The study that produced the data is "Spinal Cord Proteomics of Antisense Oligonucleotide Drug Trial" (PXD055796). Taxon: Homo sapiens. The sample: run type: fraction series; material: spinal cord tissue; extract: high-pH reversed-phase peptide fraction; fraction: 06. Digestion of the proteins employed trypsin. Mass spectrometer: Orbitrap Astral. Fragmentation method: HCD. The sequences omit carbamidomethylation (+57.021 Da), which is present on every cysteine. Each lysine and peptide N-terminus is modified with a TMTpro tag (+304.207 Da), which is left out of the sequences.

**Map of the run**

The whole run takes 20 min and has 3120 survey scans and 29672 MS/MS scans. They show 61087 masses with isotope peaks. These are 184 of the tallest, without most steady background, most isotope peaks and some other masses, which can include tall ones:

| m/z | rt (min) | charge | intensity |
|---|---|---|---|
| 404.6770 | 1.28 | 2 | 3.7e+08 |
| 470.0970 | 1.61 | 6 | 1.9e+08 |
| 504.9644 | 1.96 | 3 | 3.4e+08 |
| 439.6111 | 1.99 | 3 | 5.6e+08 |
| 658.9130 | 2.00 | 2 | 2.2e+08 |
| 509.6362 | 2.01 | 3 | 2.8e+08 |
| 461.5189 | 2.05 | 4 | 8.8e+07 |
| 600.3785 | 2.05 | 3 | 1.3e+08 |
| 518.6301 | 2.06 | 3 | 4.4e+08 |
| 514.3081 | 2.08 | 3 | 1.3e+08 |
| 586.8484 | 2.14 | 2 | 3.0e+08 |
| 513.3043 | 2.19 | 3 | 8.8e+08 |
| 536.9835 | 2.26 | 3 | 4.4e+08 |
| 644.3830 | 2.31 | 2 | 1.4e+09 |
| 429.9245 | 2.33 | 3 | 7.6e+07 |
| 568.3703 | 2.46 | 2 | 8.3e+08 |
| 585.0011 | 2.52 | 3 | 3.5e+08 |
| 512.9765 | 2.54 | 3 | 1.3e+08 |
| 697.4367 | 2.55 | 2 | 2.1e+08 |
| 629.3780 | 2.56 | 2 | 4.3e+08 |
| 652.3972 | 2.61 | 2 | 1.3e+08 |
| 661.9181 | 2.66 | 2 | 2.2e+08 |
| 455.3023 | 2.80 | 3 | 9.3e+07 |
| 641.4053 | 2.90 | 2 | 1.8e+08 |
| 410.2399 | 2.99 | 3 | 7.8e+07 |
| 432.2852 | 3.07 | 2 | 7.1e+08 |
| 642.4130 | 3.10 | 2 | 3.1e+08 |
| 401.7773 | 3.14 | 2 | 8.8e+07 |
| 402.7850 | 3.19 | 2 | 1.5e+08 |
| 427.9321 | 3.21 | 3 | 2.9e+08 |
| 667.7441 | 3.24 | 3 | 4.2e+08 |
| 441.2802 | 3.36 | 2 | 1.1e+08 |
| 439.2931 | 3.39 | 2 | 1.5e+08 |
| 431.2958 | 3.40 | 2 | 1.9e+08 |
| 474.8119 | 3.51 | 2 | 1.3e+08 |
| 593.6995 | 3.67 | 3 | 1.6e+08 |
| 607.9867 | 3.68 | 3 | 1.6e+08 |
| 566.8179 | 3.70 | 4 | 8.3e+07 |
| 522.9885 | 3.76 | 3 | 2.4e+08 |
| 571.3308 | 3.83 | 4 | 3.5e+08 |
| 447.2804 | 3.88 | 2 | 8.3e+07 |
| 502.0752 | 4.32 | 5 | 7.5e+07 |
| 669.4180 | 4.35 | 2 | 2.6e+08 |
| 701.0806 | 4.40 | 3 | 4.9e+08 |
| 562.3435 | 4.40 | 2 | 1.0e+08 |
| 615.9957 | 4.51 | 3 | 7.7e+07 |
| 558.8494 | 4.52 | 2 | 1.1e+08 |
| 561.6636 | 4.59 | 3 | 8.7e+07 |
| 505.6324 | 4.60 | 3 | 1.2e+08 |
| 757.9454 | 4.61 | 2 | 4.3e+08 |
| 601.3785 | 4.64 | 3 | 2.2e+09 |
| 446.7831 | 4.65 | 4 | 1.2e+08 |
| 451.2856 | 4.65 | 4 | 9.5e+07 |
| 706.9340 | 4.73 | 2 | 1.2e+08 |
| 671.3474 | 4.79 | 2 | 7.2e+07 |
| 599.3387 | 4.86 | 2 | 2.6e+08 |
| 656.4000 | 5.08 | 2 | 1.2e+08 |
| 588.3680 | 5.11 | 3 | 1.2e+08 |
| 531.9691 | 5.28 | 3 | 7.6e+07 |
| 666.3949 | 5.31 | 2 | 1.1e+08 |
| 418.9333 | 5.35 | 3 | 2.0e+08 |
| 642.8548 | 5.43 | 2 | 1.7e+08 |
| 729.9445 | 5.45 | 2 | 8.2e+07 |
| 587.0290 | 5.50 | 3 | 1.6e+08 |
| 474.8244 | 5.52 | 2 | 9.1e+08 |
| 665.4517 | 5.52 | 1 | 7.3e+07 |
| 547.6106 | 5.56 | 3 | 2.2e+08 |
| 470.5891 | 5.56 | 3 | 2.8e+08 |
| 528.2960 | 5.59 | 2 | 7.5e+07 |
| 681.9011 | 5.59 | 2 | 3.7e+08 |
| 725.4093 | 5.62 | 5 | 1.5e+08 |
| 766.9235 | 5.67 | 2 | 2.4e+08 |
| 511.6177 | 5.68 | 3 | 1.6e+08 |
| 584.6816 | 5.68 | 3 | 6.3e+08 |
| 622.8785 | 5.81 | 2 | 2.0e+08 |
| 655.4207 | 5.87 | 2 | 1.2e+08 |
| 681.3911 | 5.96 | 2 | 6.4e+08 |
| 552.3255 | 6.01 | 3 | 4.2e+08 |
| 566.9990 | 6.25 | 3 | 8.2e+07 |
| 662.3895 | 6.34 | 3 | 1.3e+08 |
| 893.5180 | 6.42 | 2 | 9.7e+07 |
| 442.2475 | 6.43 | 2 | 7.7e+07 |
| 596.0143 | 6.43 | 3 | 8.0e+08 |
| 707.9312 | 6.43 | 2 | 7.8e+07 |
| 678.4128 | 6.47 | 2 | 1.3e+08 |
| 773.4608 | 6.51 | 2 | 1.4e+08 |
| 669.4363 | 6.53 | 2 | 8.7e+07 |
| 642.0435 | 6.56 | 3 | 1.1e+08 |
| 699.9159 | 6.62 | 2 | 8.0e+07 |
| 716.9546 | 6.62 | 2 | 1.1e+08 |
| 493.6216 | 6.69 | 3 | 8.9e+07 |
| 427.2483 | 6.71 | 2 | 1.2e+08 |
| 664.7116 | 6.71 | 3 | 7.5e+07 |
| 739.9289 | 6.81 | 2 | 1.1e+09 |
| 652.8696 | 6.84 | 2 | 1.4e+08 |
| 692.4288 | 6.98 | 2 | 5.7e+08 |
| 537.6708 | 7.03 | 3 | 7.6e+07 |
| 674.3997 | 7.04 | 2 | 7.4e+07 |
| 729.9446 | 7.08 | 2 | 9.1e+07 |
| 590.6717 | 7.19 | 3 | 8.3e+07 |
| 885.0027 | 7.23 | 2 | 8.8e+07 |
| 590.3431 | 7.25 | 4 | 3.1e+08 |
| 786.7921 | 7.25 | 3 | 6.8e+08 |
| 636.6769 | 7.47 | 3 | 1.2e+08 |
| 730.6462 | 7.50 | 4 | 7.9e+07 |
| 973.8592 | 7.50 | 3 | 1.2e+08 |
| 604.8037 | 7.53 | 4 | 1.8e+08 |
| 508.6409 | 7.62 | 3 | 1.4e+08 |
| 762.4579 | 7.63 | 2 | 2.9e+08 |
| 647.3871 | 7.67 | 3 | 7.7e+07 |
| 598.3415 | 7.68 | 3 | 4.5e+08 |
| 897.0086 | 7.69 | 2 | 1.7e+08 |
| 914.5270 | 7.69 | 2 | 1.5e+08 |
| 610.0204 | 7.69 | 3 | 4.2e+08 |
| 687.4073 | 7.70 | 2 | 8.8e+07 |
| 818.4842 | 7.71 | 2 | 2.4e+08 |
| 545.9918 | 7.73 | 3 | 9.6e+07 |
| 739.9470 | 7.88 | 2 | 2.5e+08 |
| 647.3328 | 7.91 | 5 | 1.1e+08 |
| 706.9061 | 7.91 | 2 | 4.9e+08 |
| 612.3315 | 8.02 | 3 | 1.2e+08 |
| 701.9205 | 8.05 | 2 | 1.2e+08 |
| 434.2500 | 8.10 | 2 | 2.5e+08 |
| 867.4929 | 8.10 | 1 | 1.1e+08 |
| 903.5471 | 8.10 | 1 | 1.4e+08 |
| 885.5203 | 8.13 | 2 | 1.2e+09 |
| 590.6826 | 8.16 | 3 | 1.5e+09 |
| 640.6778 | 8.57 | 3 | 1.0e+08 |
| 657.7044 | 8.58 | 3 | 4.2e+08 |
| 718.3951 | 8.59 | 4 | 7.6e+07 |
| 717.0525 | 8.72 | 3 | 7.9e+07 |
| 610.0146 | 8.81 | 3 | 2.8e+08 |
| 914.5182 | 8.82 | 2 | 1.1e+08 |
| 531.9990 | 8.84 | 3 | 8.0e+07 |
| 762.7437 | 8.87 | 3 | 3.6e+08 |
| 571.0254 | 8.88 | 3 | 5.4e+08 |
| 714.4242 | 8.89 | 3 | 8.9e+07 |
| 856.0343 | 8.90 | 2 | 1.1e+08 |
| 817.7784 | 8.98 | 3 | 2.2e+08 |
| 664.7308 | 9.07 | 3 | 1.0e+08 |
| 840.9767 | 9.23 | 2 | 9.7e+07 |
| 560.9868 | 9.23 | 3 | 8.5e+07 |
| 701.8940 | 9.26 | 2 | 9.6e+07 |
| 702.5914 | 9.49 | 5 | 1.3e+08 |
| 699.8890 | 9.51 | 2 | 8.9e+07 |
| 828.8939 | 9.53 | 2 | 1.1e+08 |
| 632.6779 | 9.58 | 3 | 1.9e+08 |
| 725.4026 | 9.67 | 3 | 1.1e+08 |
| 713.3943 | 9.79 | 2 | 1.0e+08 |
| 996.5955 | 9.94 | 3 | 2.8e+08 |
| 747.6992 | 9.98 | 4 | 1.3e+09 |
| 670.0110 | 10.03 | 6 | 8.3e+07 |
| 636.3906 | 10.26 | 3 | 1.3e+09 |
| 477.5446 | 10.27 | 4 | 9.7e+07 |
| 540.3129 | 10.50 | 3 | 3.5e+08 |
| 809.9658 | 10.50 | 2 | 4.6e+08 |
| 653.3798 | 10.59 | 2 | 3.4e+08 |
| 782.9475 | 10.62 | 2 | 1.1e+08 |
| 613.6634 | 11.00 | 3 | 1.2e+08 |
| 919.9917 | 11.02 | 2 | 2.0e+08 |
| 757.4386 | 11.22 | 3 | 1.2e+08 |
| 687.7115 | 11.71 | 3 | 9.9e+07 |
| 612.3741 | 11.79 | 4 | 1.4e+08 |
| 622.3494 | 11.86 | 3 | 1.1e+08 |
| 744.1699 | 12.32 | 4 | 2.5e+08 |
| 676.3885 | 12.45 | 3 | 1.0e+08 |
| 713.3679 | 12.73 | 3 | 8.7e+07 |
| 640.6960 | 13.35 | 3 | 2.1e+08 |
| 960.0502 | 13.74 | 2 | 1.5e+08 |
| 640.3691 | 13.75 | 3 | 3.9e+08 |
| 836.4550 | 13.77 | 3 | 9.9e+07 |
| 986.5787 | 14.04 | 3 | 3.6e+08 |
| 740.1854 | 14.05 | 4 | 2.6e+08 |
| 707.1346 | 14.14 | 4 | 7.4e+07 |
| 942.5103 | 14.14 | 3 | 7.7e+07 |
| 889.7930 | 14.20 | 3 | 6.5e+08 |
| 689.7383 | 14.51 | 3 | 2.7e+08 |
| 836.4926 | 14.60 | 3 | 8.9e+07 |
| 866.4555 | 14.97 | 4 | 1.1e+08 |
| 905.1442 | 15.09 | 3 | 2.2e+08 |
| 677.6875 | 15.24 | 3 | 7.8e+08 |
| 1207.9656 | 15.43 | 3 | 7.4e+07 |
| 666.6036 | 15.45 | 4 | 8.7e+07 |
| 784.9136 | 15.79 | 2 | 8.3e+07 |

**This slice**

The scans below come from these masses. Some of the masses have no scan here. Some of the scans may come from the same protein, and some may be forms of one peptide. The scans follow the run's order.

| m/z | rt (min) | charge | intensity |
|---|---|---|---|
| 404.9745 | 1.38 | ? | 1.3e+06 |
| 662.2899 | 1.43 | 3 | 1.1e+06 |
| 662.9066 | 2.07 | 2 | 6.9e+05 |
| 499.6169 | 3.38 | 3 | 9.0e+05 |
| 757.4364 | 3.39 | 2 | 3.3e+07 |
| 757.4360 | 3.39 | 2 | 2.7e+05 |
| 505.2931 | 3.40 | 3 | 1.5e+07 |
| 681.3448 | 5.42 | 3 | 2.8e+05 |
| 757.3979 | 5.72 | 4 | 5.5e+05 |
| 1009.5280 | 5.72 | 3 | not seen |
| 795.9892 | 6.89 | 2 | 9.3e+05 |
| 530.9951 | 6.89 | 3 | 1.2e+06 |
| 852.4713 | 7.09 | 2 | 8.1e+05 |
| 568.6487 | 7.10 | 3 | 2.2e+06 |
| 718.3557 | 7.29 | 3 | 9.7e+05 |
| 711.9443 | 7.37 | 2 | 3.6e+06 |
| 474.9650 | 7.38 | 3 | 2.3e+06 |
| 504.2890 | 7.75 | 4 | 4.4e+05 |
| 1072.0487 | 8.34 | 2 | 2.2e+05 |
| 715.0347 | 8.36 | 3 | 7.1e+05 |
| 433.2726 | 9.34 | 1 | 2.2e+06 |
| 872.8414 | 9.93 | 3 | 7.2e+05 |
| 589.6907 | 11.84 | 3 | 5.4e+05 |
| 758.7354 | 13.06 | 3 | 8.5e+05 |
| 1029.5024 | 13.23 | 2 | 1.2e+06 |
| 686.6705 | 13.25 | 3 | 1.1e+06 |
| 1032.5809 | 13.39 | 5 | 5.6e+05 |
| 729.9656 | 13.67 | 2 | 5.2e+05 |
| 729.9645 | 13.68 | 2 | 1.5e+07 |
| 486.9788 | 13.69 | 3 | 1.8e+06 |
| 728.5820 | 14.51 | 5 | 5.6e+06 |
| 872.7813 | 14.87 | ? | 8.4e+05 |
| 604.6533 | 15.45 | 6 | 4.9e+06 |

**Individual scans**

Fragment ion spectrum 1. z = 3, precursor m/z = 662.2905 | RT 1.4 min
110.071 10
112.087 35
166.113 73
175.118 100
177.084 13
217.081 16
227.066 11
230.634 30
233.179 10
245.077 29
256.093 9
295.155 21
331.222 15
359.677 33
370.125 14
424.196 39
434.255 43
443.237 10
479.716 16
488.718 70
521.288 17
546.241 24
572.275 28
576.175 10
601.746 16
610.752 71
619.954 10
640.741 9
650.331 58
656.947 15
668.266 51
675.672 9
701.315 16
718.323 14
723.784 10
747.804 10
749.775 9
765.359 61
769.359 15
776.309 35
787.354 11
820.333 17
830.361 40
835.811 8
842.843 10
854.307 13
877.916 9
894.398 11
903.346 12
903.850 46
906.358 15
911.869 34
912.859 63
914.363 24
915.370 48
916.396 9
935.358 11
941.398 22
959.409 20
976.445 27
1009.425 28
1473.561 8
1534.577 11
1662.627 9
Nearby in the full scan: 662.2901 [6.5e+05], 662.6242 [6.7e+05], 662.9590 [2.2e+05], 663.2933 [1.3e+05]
Assigned peaks:
mz,ion
175.118,y(1)
331.222,y(2)
166.113,y(2)^2
230.634,y(3)^2
295.155,y(4)^2
359.677,y(5)^2
424.196,y(6)^2
488.718,y(7)^2
610.752,y(9)^2
668.266,y(10)^2
776.309,y(12)^2
434.255,b(1)
521.288,b(2)
650.331,b(3)
765.359,b(4)
894.398,b(5)
1009.425,b(6)
443.237,y(3)-NH3
572.275,y(4)-NH3
701.315,y(5)-NH3
830.361,y(6)-NH3
959.409,y(7)-NH3
479.716,y(7)-H2O^2
601.746,y(9)-H2O^2
723.784,y(11)-H2O^2
1534.577,y(12)-NH3
217.081,internal-SE
227.066,internal-ED-H2O
245.077,internal-ED
112.087,R-NH3 immonium
Peptide call: ESEDEDEEEEERR
Certainty: confident

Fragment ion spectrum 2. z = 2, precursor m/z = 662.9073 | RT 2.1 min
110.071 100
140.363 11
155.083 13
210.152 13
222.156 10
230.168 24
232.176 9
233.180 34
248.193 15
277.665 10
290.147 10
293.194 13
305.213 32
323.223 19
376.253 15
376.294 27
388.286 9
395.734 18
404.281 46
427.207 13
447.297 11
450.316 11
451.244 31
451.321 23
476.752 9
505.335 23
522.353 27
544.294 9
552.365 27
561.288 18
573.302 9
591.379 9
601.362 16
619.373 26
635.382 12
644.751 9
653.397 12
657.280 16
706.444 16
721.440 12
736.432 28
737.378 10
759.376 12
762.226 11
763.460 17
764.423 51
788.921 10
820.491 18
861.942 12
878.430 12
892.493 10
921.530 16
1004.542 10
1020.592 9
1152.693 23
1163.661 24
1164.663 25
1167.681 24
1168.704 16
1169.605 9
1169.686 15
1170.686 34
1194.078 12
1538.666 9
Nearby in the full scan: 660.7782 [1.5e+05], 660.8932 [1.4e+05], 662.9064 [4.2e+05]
Assigned peaks:
mz,ion
451.321,y(1)
552.365,y(2)
706.444,y(4)
763.460,y(5)
820.491,y(6)
921.530,y(7)
404.281,b(1)
505.335,b(2)
619.373,b(4)
591.379,y(3)-H2O
601.362,b(4)-H2O
376.294,a(1)
305.213,intact tag
Peptide call: VTGGPGTK
Certainty: confident

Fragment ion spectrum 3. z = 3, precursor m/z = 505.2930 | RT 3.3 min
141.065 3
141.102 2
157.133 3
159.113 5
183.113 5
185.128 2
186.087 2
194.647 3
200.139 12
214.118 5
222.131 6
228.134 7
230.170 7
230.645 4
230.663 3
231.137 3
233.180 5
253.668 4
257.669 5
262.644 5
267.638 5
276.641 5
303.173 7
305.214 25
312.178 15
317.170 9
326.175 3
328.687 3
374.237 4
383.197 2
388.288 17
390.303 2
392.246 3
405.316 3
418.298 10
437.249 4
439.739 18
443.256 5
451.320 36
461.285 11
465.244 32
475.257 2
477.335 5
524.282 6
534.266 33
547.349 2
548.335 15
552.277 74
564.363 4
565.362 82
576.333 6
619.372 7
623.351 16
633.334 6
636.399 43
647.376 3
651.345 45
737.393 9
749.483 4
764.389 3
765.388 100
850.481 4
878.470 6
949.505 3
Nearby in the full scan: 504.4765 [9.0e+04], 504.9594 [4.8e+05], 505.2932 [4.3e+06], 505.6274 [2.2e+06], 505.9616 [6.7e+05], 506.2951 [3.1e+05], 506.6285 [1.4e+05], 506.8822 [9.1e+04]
Assigned peaks:
mz,ion
451.320,y(1)
565.362,y(2)
636.399,y(3)
749.483,y(4)
465.244,b(1)
552.277,b(2)
651.345,b(3)
765.388,b(4)
878.470,b(5)
949.505,b(6)
547.349,y(2)-H2O
548.335,y(2)-NH3
619.372,y(3)-NH3
534.266,b(2)-H2O
633.334,b(3)-H2O
437.249,a(1)
524.282,a(2)
623.351,a(3)
737.393,a(4)
850.481,a(5)
157.133,internal-LA-CO
185.128,internal-LA
186.087,internal-AN
200.139,internal-NL-CO
214.118,internal-VN
228.134,internal-NL
305.214,intact tag
Peptide call: CSVNLANK
Certainty: confident

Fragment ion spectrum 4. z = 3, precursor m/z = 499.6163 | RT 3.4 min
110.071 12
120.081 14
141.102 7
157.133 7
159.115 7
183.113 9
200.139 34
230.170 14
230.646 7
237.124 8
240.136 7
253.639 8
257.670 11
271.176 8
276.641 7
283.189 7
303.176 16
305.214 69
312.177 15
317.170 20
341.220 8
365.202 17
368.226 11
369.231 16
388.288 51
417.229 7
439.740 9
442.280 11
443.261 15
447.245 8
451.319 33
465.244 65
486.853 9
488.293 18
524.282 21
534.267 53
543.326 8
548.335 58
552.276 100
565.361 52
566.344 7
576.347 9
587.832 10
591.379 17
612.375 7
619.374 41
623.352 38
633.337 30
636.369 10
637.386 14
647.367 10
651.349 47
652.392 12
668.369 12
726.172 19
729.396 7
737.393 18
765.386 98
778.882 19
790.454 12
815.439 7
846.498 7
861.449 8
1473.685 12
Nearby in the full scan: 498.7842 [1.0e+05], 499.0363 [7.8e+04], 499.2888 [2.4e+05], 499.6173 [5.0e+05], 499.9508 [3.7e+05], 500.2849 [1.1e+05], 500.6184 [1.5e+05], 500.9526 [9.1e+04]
Compared with scan 3, this peptide measures about 17.03 Da lighter. Recurring here: that scan's b(1), b(2), b(3), b(4) and y(1). Shifted by that mass: scan 3's y(2) to 548.335, y(3) to 619.374.
Assigned peaks:
mz,ion
451.319,y(1)
548.335,y(2)
619.374,y(3)
846.498,y(5)
465.244,b(1)
552.276,b(2)
651.349,b(3)
765.386,b(4)
534.267,b(2)-H2O
633.337,b(3)-H2O
861.449,b(5)-NH3
524.282,a(2)
623.352,a(3)
737.393,a(4)
305.214,intact tag
Peptide call: CSVNLAN[-17.0265]K
Certainty: tentative

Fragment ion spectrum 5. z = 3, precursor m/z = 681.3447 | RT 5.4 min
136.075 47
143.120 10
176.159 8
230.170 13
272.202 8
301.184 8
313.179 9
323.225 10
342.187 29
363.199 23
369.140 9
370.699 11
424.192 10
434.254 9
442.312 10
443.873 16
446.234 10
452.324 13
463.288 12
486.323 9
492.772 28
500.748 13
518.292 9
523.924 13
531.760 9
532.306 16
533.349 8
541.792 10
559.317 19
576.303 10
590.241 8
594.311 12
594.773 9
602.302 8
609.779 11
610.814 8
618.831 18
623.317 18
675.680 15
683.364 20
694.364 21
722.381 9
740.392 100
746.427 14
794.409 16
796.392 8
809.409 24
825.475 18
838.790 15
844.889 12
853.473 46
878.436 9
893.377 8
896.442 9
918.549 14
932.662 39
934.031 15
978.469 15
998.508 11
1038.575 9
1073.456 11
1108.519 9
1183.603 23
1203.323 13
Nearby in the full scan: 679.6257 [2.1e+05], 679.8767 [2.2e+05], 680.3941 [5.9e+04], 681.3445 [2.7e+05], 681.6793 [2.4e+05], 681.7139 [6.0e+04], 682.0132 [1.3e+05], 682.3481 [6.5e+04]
Assigned peaks:
mz,ion
363.199,y(3)
623.317,y(5)
463.288,b(2)
683.364,b(4)
740.392,b(5)
853.473,b(6)
446.234,y(4)-CH4SO
559.317,y(5)-CH4SO
809.409,y(7)-CH4SO
896.442,y(8)-CH4SO
722.381,b(5)-H2O
825.475,a(6)
424.192,internal-YLM[+15.9949]
136.075,Y immonium
Peptide call: SAYGGLQTSSYLM[+15.9949]STR
Certainty: fairly confident

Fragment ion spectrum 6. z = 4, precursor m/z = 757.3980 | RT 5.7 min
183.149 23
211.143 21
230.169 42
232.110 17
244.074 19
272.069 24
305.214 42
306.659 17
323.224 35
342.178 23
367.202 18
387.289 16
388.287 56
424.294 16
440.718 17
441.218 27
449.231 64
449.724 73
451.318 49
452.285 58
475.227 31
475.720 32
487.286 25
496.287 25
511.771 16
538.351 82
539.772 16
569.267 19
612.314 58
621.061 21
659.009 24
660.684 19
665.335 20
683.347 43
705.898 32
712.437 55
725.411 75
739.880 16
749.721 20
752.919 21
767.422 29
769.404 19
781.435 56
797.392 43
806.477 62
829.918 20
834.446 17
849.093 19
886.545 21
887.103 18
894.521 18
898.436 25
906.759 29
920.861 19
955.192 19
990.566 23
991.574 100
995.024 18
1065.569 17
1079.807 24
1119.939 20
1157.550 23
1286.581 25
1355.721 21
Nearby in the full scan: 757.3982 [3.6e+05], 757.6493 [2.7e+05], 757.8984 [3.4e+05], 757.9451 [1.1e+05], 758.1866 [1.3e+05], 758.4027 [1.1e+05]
Assigned peaks:
mz,ion
451.318,y(1)
538.351,y(2)
781.435,y(5)
894.521,y(6)
991.574,y(7)
496.287,y(7)^2
712.437,y(8)^2
452.285,b(1)
612.314,b(2)
683.347,b(3)
797.392,b(4)
898.436,b(5)
1157.550,b(7)
1286.581,b(8)
487.286,y(7)-H2O^2
665.335,b(3)-H2O
424.294,a(1)
305.214,intact tag
Peptide call: FCANTCVECRKPIGADSK via the M+1 peak
Certainty: fairly confident

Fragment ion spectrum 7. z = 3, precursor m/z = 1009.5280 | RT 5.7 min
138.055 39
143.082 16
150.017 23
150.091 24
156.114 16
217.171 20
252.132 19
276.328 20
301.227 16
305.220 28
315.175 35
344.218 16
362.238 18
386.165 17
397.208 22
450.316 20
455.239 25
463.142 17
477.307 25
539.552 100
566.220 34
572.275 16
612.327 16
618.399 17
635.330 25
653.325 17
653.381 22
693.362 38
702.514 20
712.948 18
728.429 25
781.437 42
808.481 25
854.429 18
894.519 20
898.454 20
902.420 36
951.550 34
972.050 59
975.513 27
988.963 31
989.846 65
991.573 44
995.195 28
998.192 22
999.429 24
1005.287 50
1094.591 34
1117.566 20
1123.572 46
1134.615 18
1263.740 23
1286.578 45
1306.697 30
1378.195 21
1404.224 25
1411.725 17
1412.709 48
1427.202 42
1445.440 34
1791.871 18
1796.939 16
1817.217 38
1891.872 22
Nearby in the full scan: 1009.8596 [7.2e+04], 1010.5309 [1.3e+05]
Assigned peaks:
mz,ion
653.381,y(3)
781.437,y(5)
894.519,y(6)
991.573,y(7)
1123.572,b(13)^2
Peptide call: FCAN[+0.9840]TCVECRKPIGADSK
Certainty: tentative
Other contenders: FCANTCVECRKPIGADSK via the M+1 peak - doubtful
A deamidated peptide is hard to tell from a heavier isotope of the unmodified one.

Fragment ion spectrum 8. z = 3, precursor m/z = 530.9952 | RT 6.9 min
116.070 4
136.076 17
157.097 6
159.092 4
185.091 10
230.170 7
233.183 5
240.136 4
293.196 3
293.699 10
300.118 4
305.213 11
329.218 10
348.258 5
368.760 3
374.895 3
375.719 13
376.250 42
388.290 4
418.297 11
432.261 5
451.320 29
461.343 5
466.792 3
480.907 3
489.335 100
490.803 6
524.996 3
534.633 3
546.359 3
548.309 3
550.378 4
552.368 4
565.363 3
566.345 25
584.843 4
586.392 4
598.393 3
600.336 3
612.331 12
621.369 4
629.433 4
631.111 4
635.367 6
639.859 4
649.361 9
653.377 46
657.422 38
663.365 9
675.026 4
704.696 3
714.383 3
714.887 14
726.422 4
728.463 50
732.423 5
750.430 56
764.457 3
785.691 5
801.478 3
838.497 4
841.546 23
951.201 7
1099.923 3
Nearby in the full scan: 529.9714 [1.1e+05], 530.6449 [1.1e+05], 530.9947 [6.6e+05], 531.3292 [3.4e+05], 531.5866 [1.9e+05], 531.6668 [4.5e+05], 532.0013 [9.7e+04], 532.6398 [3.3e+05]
Assigned peaks:
mz,ion
451.320,y(1)
566.345,y(2)
653.377,y(3)
750.430,y(4)
375.719,y(4)^2
432.261,y(5)^2
376.250,b(1)
489.335,b(2)
586.392,b(3)
657.422,b(4)
728.463,b(5)
841.546,b(6)
635.367,y(3)-H2O
732.423,y(4)-H2O
348.258,a(1)
461.343,a(2)
629.433,a(4)
524.996,prec-H2O^3
157.097,internal-PS-CO
185.091,internal-PS
240.136,internal-PAA
300.118,internal-PSD
305.213,intact tag
Peptide call: AIPAALPSDK
Certainty: confident

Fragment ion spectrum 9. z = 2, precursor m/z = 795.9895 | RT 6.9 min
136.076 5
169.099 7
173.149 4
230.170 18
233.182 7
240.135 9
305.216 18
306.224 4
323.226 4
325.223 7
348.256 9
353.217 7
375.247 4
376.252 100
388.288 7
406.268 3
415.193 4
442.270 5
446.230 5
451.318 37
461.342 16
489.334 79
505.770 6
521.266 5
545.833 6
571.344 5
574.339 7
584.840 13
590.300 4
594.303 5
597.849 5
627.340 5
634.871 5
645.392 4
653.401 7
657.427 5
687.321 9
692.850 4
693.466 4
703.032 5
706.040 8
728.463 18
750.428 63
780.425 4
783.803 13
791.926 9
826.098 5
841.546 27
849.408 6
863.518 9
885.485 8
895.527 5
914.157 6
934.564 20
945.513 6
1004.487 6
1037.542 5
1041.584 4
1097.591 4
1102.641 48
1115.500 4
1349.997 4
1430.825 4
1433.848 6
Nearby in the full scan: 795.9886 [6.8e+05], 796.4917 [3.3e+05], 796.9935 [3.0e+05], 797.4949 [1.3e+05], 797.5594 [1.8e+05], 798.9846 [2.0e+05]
The same neutral mass as scan 8, at another charge and at about the same time. The peaks in common include scan 8's b(1), b(2), b(4), b(5), b(6), y(1) and y(4).
Assigned peaks:
mz,ion
451.318,y(1)
750.428,y(4)
863.518,y(5)
934.564,y(6)
1102.641,y(8)
376.252,b(1)
489.334,b(2)
657.427,b(4)
728.463,b(5)
841.546,b(6)
348.256,a(1)
461.342,a(2)
169.099,internal-PA
240.135,internal-PAA
353.217,internal-IPAA
305.216,intact tag
Peptide call: AIPAALPSDK
Certainty: confident

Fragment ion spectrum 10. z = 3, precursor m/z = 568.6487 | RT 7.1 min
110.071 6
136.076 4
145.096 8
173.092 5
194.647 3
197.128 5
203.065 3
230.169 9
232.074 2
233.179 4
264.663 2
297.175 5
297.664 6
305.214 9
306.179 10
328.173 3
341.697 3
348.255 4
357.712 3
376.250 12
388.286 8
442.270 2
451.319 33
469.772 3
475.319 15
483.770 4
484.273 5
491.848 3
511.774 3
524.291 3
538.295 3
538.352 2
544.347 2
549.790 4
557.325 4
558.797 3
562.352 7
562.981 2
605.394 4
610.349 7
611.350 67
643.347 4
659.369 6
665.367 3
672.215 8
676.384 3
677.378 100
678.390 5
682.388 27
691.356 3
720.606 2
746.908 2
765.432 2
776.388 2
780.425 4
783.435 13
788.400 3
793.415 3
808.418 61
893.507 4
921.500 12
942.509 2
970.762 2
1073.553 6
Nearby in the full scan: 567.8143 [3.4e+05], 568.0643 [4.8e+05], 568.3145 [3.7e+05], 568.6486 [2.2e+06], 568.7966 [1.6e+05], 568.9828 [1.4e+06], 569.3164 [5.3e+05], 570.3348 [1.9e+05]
Assigned peaks:
mz,ion
451.319,y(1)
611.350,y(2)
306.179,y(2)^2
682.388,y(3)
341.697,y(3)^2
783.435,y(4)
376.250,b(1)
475.319,b(2)
562.352,b(3)
677.378,b(4)
808.418,b(5)
921.500,b(6)
297.664,y(2)-NH3^2
665.367,y(3)-NH3
659.369,b(4)-H2O
348.255,a(1)
780.425,a(5)
893.507,a(6)
145.096,internal-TA-CO
173.092,internal-TA
203.065,internal-SD
232.074,internal-AC
305.214,intact tag
Peptide call: AVSDMLTACK
Certainty: confident

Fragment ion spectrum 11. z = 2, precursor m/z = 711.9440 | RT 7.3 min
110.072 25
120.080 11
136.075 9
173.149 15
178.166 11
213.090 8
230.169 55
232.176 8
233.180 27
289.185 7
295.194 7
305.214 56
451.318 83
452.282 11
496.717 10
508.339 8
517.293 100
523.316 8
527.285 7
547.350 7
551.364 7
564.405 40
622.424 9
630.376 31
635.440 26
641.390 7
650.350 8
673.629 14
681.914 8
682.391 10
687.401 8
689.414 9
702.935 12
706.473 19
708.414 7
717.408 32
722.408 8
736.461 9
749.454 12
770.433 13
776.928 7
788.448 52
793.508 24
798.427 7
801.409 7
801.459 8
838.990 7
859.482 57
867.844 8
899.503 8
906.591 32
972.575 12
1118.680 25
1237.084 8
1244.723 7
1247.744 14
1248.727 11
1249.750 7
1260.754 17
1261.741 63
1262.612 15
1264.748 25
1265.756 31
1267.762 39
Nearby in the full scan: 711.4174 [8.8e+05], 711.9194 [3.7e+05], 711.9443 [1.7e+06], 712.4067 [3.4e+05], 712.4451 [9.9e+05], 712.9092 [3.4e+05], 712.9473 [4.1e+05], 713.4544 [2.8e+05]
Assigned peaks:
mz,ion
451.318,y(1)
564.405,y(2)
635.440,y(3)
706.473,y(4)
793.508,y(5)
906.591,y(6)
517.293,b(2)
630.376,b(3)
717.408,b(4)
788.448,b(5)
859.482,b(6)
972.575,b(7)
770.433,b(5)-H2O
689.414,a(4)
702.935,prec-H2O^2
305.214,intact tag
Peptide call: PDLSAALK
Certainty: confident

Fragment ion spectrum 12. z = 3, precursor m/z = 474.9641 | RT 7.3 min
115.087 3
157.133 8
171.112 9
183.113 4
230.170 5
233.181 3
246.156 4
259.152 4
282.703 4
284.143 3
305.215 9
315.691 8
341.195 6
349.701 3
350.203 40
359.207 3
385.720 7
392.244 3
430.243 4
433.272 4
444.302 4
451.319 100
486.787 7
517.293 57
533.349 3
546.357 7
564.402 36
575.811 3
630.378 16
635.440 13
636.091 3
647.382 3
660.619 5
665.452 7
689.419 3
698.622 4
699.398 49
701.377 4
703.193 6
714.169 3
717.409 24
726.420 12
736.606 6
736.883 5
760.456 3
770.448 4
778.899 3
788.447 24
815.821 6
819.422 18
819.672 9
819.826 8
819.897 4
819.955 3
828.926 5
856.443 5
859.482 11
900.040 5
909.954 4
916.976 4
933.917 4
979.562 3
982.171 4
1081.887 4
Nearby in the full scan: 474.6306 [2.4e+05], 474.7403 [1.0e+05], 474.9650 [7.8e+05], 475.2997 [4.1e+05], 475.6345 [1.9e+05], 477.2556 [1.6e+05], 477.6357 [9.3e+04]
The same neutral mass as scan 11, in a different charge state and at about the same time. Recurring here: that scan's b(2), b(3), b(4), b(5), b(6), y(1), y(2) and y(3).
Assigned peaks:
mz,ion
451.319,y(1)
564.402,y(2)
282.703,y(2)^2
635.440,y(3)
517.293,b(2)
630.378,b(3)
717.409,b(4)
788.447,b(5)
859.482,b(6)
699.398,b(4)-H2O
305.215,intact tag
Peptide call: PDLSAALK
Certainty: confident

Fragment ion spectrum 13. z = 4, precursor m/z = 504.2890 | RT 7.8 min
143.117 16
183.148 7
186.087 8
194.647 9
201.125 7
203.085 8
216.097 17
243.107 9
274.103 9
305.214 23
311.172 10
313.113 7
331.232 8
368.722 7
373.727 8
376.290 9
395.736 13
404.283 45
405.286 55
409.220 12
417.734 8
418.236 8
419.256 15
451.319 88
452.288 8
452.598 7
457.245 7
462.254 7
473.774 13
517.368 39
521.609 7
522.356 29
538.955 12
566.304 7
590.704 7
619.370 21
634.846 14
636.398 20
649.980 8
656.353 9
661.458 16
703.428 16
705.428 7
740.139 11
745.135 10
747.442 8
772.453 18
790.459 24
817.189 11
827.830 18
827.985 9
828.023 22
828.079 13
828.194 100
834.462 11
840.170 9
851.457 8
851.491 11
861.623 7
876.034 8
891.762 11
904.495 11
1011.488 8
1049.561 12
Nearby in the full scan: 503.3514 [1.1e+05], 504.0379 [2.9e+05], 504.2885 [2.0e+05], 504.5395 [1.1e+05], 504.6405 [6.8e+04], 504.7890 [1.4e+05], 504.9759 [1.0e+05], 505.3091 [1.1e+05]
Assigned peaks:
mz,ion
451.319,y(1)
522.356,y(2)
636.398,y(3)
851.491,y(5)
404.283,b(1)
517.368,b(2)
703.428,b(4)
790.459,b(5)
1049.561,b(8)
619.370,y(3)-NH3
834.462,y(5)-NH3
417.734,y(5)-NH3^2
772.453,b(5)-H2O
376.290,a(1)
274.103,internal-GES
305.214,intact tag
418.236,y(5)-NH3^2 isotope
Peptide call: VLGESMAGISQNAK via the M+1 peak
Certainty: confident

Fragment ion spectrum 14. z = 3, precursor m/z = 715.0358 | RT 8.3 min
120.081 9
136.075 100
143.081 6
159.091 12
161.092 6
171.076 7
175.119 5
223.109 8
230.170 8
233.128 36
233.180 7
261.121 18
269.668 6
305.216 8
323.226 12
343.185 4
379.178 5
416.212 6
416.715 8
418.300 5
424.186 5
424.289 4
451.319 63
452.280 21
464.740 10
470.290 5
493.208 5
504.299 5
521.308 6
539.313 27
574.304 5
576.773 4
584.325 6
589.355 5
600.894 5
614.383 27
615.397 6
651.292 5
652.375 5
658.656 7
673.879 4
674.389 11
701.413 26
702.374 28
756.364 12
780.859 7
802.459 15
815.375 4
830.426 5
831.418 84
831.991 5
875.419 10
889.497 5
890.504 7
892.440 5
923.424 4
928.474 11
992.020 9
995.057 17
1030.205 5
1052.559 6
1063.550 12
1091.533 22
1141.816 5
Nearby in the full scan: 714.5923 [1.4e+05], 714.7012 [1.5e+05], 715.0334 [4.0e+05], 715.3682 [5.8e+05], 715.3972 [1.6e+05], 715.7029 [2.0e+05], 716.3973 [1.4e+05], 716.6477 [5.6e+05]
Assigned peaks:
mz,ion
451.319,y(1)
614.383,y(2)
701.413,y(3)
802.459,y(4)
889.497,y(5)
1052.559,y(6)
452.280,b(1)
539.313,b(2)
702.374,b(3)
831.418,b(4)
928.474,b(5)
1091.533,b(6)
521.308,b(2)-H2O
424.289,a(1)
674.389,a(3)
233.128,internal-PY-CO
261.121,internal-PY
424.186,internal-PYY
120.081,F immonium
136.075,Y immonium
305.216,intact tag
Peptide call: FSYEPYYSTSYK
Certainty: confident

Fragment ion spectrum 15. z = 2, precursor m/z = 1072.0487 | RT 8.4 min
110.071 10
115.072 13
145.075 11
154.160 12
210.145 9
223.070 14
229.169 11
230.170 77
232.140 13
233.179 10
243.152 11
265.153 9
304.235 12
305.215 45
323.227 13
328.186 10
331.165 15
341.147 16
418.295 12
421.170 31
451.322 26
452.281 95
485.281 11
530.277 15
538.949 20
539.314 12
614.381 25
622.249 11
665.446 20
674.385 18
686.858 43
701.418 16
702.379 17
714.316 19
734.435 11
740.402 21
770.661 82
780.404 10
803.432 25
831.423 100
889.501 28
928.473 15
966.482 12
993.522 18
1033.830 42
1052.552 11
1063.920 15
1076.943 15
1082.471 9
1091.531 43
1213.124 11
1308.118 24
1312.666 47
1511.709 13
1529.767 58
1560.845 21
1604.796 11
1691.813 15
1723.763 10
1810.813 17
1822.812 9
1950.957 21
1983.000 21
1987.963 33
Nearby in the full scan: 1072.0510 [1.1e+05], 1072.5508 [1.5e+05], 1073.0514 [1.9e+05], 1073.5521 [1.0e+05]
Same neutral mass as scan 14, at another charge and at about the same time. Shared peaks include that scan's b(4), b(5), b(6), y(1), y(2), y(3), y(5) and y(6).
Assigned peaks:
mz,ion
451.322,y(1)
614.381,y(2)
701.418,y(3)
889.501,y(5)
1052.552,y(6)
1312.666,y(8)
1604.796,y(10)
1691.813,y(11)
452.281,b(1)
539.314,b(2)
702.379,b(3)
831.423,b(4)
928.473,b(5)
1091.531,b(6)
1511.709,b(10)-H2O
674.385,a(3)
305.215,intact tag
Peptide call: FSYEPYYSTSYK
Certainty: confident

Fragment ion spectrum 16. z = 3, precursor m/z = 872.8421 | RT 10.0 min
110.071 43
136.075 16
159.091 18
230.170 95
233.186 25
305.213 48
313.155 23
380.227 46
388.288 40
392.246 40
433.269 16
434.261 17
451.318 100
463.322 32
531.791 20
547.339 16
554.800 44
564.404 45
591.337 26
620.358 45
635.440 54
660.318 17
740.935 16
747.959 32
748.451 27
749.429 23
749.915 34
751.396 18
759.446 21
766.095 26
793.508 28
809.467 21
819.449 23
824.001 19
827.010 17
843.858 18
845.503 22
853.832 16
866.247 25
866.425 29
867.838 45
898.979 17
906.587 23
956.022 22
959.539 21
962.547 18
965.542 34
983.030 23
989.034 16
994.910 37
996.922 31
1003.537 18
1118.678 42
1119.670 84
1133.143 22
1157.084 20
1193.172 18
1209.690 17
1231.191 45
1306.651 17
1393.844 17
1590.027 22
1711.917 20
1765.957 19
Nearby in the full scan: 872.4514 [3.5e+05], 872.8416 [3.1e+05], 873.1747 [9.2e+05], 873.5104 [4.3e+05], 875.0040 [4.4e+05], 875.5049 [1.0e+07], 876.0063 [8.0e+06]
Relative to scan 11, this peptide measures about 1193.63 Da heavier. Recurring here: that scan's y(1), y(2), y(3), y(5) and y(6).
Assigned peaks:
mz,ion
451.318,y(1)
564.404,y(2)
635.440,y(3)
793.508,y(5)
906.587,y(6)
1118.678,y(8)
392.246,b(1)
620.358,b(3)
751.396,b(4)
866.425,b(5)
749.915,b(8)^2
956.022,b(12)^2
983.030,b(13)-NH3^2
463.322,a(2)
748.451,internal-DVTK
305.213,intact tag
Peptide call: SVEMDVTKPDLSAALK
Certainty: confident

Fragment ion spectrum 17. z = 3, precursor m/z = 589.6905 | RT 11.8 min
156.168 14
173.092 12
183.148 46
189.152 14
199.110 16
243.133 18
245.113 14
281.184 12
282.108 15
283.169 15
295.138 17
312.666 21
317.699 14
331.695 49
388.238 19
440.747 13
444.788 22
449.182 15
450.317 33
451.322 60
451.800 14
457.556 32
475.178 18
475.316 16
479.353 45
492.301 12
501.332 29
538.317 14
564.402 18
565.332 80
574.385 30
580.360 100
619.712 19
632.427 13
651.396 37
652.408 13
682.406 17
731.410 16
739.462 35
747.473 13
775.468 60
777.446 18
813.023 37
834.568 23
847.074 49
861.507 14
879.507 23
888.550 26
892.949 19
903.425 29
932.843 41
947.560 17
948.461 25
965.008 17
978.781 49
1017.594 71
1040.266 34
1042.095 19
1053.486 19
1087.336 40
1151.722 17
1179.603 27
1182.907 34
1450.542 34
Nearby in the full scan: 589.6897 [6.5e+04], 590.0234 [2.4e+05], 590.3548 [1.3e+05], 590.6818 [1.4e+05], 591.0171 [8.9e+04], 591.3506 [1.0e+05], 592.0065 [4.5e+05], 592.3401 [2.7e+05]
Assigned peaks:
mz,ion
451.322,y(1)
580.360,y(2)
651.396,y(3)
879.507,y(5)
565.332,b(2)
775.468,b(4)
888.550,b(5)
1017.594,b(6)
501.332,b(2)-CH4SO
747.473,a(4)
Peptide call: M[+15.9949]LPLLEVAEK
Certainty: confident

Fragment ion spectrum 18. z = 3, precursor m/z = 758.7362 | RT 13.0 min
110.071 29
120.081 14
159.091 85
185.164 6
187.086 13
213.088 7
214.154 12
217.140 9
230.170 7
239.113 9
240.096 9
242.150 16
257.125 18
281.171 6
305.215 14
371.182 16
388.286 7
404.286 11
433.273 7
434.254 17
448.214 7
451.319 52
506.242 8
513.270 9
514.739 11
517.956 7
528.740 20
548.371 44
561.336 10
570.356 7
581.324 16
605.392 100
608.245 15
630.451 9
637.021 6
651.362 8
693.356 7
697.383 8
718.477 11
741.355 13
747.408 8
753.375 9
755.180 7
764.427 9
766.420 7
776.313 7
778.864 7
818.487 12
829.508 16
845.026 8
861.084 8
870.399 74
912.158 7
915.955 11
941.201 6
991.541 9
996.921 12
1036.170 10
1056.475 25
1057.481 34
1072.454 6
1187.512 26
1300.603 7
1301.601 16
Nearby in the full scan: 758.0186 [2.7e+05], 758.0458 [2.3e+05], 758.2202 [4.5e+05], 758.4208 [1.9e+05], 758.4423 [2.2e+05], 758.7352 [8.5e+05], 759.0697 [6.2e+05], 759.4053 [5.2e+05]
Assigned peaks:
mz,ion
451.319,y(1)
548.371,y(2)
605.392,y(3)
718.477,y(4)
434.254,b(1)
581.324,b(2)
741.355,b(3)
870.399,b(4)
1056.475,b(5)
1187.512,b(6)
1300.603,b(7)
829.508,y(5)-NH3
214.154,internal-IQ-CO
242.150,internal-IQ
257.125,internal-QQ
120.081,F immonium
159.091,W immonium
305.215,intact tag
Peptide call: EFCEWMIQQIGPK
Certainty: confident

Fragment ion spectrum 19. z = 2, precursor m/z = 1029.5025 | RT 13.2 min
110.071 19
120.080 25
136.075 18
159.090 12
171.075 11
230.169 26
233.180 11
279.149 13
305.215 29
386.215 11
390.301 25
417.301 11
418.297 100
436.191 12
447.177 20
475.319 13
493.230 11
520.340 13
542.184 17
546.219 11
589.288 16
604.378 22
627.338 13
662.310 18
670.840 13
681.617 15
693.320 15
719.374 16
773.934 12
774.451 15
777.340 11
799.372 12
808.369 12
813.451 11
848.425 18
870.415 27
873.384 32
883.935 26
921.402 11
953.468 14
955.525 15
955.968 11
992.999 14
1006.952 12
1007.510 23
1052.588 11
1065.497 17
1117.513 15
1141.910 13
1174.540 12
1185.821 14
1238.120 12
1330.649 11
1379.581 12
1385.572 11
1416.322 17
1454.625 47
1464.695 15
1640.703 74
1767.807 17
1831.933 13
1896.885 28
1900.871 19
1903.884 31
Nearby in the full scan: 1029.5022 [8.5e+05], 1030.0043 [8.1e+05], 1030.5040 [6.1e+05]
Assigned peaks:
mz,ion
873.384,y(6)
1454.625,y(11)
1640.703,y(12)
418.297,b(1)
604.378,b(2)
955.525,b(5)
955.968,b(12)^2
774.451,b(4)-H2O
1330.649,b(8)-H2O
390.301,a(1)
493.230,internal-TEYV
120.080,F immonium
136.075,Y immonium
159.090,W immonium
305.215,intact tag
Peptide call: IWTSYTEYVFCRE
Certainty: fairly confident

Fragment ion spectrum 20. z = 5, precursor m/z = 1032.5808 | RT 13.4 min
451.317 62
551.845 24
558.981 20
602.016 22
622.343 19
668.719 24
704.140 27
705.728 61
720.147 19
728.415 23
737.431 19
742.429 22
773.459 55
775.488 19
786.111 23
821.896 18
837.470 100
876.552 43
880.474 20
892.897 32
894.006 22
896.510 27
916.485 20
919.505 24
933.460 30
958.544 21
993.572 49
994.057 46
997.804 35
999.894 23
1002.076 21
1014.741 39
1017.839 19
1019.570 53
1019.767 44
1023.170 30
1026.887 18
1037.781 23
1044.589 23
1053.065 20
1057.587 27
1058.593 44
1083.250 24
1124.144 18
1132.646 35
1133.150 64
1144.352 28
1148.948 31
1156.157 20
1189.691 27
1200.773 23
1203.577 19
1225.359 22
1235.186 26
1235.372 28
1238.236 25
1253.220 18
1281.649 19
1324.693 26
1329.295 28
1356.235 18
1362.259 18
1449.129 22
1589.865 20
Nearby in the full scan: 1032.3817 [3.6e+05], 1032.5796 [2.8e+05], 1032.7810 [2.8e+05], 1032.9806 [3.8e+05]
Assigned peaks:
mz,ion
451.317,y(1)
551.845,b(4)^2
737.431,b(7)^2
837.470,b(9)^2
894.006,b(10)^2
1057.587,b(13)^2
775.488,y(5)-H2O
728.415,b(7)-H2O^2
1019.570,prec-CH4SO^5
1019.767,prec-CH4SO^5 isotope
Peptide call: KVHEEEIAELQAQIQYAQISVEM[+15.9949]DVTKPDLSAALK via the M+1 peak
Certainty: tentative
Other contenders: KVHEEEIAELQAQIQYAQISVEMDVTKP[+15.9949]DLSAALK via the M+1 peak - doubtful
Localization is not certain.

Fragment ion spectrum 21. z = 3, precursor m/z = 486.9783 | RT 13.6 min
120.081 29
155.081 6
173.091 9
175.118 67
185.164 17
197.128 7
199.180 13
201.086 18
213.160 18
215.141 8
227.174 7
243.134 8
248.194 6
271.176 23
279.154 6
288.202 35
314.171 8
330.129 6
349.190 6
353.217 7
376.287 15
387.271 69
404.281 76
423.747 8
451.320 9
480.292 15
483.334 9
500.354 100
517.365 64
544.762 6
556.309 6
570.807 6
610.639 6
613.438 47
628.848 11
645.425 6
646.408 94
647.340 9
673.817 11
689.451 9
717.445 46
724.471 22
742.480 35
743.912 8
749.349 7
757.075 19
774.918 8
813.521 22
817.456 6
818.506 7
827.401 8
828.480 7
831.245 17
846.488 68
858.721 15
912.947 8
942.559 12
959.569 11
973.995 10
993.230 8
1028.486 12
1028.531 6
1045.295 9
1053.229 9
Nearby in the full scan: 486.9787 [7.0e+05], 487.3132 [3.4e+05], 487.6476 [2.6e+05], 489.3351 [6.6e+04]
Assigned peaks:
mz,ion
175.118,y(1)
288.202,y(2)
387.271,y(3)
500.354,y(4)
613.438,y(5)
742.480,y(6)
813.521,y(7)
942.559,y(8)
404.281,b(1)
517.365,b(2)
646.408,b(3)
717.445,b(4)
846.488,b(5)
959.569,b(6)
271.176,y(2)-NH3
724.471,y(6)-H2O
828.480,b(5)-H2O
376.287,a(1)
689.451,a(4)
173.091,internal-EA-CO
185.164,internal-LV-CO
199.180,internal-LL-CO
201.086,internal-EA
213.160,internal-LV
215.141,internal-LE-CO
227.174,internal-LL
243.134,internal-LE
314.171,internal-LEA
330.129,internal-EAE
Peptide call: VLEAELLVLR
Certainty: confident

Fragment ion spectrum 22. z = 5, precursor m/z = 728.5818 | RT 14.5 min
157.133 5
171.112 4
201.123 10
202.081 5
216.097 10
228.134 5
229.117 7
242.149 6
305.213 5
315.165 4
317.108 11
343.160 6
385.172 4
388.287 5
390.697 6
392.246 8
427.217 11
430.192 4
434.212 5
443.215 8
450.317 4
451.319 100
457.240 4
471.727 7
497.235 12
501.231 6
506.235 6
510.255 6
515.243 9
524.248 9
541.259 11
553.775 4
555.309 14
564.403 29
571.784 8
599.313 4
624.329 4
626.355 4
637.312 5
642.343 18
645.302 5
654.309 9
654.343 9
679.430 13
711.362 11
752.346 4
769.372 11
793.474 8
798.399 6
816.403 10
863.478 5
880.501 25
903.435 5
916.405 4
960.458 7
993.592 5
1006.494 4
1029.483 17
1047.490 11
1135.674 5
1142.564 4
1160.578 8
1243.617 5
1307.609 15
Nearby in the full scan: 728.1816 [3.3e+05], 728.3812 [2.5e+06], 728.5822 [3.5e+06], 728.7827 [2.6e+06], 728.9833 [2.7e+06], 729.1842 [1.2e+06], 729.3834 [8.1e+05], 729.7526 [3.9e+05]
Assigned peaks:
mz,ion
451.319,y(1)
564.403,y(2)
679.430,y(3)
793.474,y(4)
880.501,y(5)
993.592,y(6)
392.246,b(1)
555.309,b(2)
642.343,b(3)
816.403,b(5)
903.435,b(6)
960.458,b(7)
1047.490,b(8)
1160.578,b(9)
1307.609,b(10)
863.478,y(5)-NH3
624.329,b(3)-H2O
711.362,b(4)-H2O
798.399,b(5)-H2O
1029.483,b(8)-H2O
1142.564,b(9)-H2O
1243.617,b(10)-CH4SO
171.112,internal-VA
201.123,internal-SL
202.081,internal-SN
216.097,internal-SQ
228.134,internal-NL
229.117,internal-LD
242.149,internal-VAA
315.165,internal-SQV
317.108,internal-SND
343.160,internal-NLD
427.217,internal-PSLE
430.192,internal-ISND
541.259,internal-PSLEN
654.343,internal-PSLENL
305.213,intact tag
Peptide call: SYSSSSGSLM[+15.9949]PSLENLDLSQVAAISNDLK via the M+1 peak
Certainty: confident

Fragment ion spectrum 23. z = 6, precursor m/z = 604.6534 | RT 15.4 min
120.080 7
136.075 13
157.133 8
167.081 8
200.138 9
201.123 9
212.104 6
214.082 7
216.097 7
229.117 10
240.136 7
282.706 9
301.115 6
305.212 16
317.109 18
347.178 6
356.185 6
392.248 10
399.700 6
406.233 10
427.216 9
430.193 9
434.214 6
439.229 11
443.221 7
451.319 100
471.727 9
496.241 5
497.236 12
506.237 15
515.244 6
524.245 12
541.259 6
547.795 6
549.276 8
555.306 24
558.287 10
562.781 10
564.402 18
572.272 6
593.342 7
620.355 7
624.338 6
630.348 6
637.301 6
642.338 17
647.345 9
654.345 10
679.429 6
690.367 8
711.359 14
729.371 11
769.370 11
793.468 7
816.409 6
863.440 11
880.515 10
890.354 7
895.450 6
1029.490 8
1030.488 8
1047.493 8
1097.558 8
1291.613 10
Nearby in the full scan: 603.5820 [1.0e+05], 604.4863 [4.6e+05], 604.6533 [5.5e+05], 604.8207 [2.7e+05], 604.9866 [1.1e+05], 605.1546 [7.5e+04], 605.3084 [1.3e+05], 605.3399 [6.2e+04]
Assigned peaks:
mz,ion
451.319,y(1)
564.402,y(2)
282.706,y(2)^2
679.429,y(3)
793.468,y(4)
880.515,y(5)
392.248,b(1)
555.306,b(2)
642.338,b(3)
729.371,b(4)
816.409,b(5)
1047.493,b(8)
1291.613,b(10)
624.338,b(3)-H2O
711.359,b(4)-H2O
1029.490,b(8)-H2O
201.123,internal-SL
216.097,internal-SQ
229.117,internal-LD
317.109,internal-SND
427.216,internal-PSLE
430.193,internal-ISND
541.259,internal-PSLEN
654.345,internal-PSLENL
136.075,Y immonium
305.212,intact tag
1030.488,b(8)-H2O isotope
Peptide call: SYSSSSGSLMPSLENLDLSQVAAISNDLK via the M+1 peak
Certainty: fairly confident

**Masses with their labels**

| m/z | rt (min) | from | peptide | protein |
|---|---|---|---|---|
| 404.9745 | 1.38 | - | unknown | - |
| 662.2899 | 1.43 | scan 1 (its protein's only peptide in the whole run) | ESEDEDEEEEERR | TMEM132E (rests on one peptide) |
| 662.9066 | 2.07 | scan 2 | VTGGPGTK | OLFML3 |
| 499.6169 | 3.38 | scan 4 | CSVNLAN[-17.0265]K (uncertain) | FHL1 (or a close relative), if the peptide is right |
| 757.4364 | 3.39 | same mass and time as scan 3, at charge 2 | CSVNLANK | FHL1 (or a close relative) |
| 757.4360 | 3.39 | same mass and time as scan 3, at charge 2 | CSVNLANK | FHL1 (or a close relative) |
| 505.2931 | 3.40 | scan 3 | CSVNLANK | FHL1 (or a close relative) |
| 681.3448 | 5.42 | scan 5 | SAYGGLQTSSYLM[+15.9949]STR | NEFL |
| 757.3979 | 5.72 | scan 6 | FCANTCVECRKPIGADSK via the M+1 peak | FHL1 (or a close relative) |
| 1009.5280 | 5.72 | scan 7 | FCAN[+0.9840]TCVECRKPIGADSK (uncertain) | FHL1 (or a close relative), if the peptide is right |
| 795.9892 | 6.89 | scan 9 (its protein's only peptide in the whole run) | AIPAALPSDK | CYP27A1 (rests on one peptide) |
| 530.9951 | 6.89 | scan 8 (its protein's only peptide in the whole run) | AIPAALPSDK | CYP27A1 (rests on one peptide) |
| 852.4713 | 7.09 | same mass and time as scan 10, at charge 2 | AVSDMLTACK | TLN2 |
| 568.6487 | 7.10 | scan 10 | AVSDMLTACK | TLN2 |
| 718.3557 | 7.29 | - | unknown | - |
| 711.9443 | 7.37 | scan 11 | PDLSAALK | NEFL |
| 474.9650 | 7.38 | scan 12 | PDLSAALK | NEFL |
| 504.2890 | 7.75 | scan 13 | VLGESMAGISQNAK via the M+1 peak | TLN2 |
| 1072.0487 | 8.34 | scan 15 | FSYEPYYSTSYK | NEFL |
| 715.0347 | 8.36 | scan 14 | FSYEPYYSTSYK | NEFL |
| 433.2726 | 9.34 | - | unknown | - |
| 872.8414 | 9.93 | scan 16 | SVEMDVTKPDLSAALK | NEFL |
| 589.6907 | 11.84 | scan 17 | M[+15.9949]LPLLEVAEK | OLFML3 |
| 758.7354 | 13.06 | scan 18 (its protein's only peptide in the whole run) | EFCEWMIQQIGPK | HLA-DMA (rests on one peptide) |
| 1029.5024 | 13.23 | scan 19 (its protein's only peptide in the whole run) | IWTSYTEYVFCRE | KCTD12 (rests on one peptide) |
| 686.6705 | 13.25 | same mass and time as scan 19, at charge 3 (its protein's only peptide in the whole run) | IWTSYTEYVFCRE | KCTD12 (rests on one peptide) |
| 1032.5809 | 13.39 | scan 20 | KVHEEEIAELQAQIQYAQISVEM[+15.9949]DVTKPDLSAALK via the M+1 peak (uncertain) | NEFL, if the peptide is right |
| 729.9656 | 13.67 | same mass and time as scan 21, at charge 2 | VLEAELLVLR | NEFL |
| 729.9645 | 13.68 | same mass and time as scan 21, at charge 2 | VLEAELLVLR | NEFL |
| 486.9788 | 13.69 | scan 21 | VLEAELLVLR | NEFL |
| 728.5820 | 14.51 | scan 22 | SYSSSSGSLM[+15.9949]PSLENLDLSQVAAISNDLK via the M+1 peak | NEFL |
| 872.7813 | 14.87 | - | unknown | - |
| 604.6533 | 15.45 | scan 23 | SYSSSSGSLMPSLENLDLSQVAAISNDLK via the M+1 peak | NEFL |

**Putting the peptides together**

- Scans 2 and 17: 2 peptides of Olfactomedin-like protein 3 (OLFML3, Q9NRN5). These scans cover residues 62-71 and 113-120 of its 406 residues.
- Scans 3 and 6: 2 peptides of Isoform 1 of Four and a half LIM domains protein 1 (FHL1, Q13642-1). These scans cover residues 35-52 and 255-262 of its 280 residues. Each could also come from a close relative. Scans 4 and 7 may belong here too.
- Scans 5, 11, 12, 14, 15, 16, 21, 22 and 23: 6 peptides of Neurofilament light polypeptide (NEFL, P07196). These scans cover residues 4-15, 56-84, 117-126, 244-259 and 422-437 of its 543 residues. Scan 20 may belong here too.
- Scans 10 and 13: 2 peptides of Talin-2 (TLN2, Q9Y4G6). These scans cover residues 1404-1417 and 2212-2221 of its 2542 residues.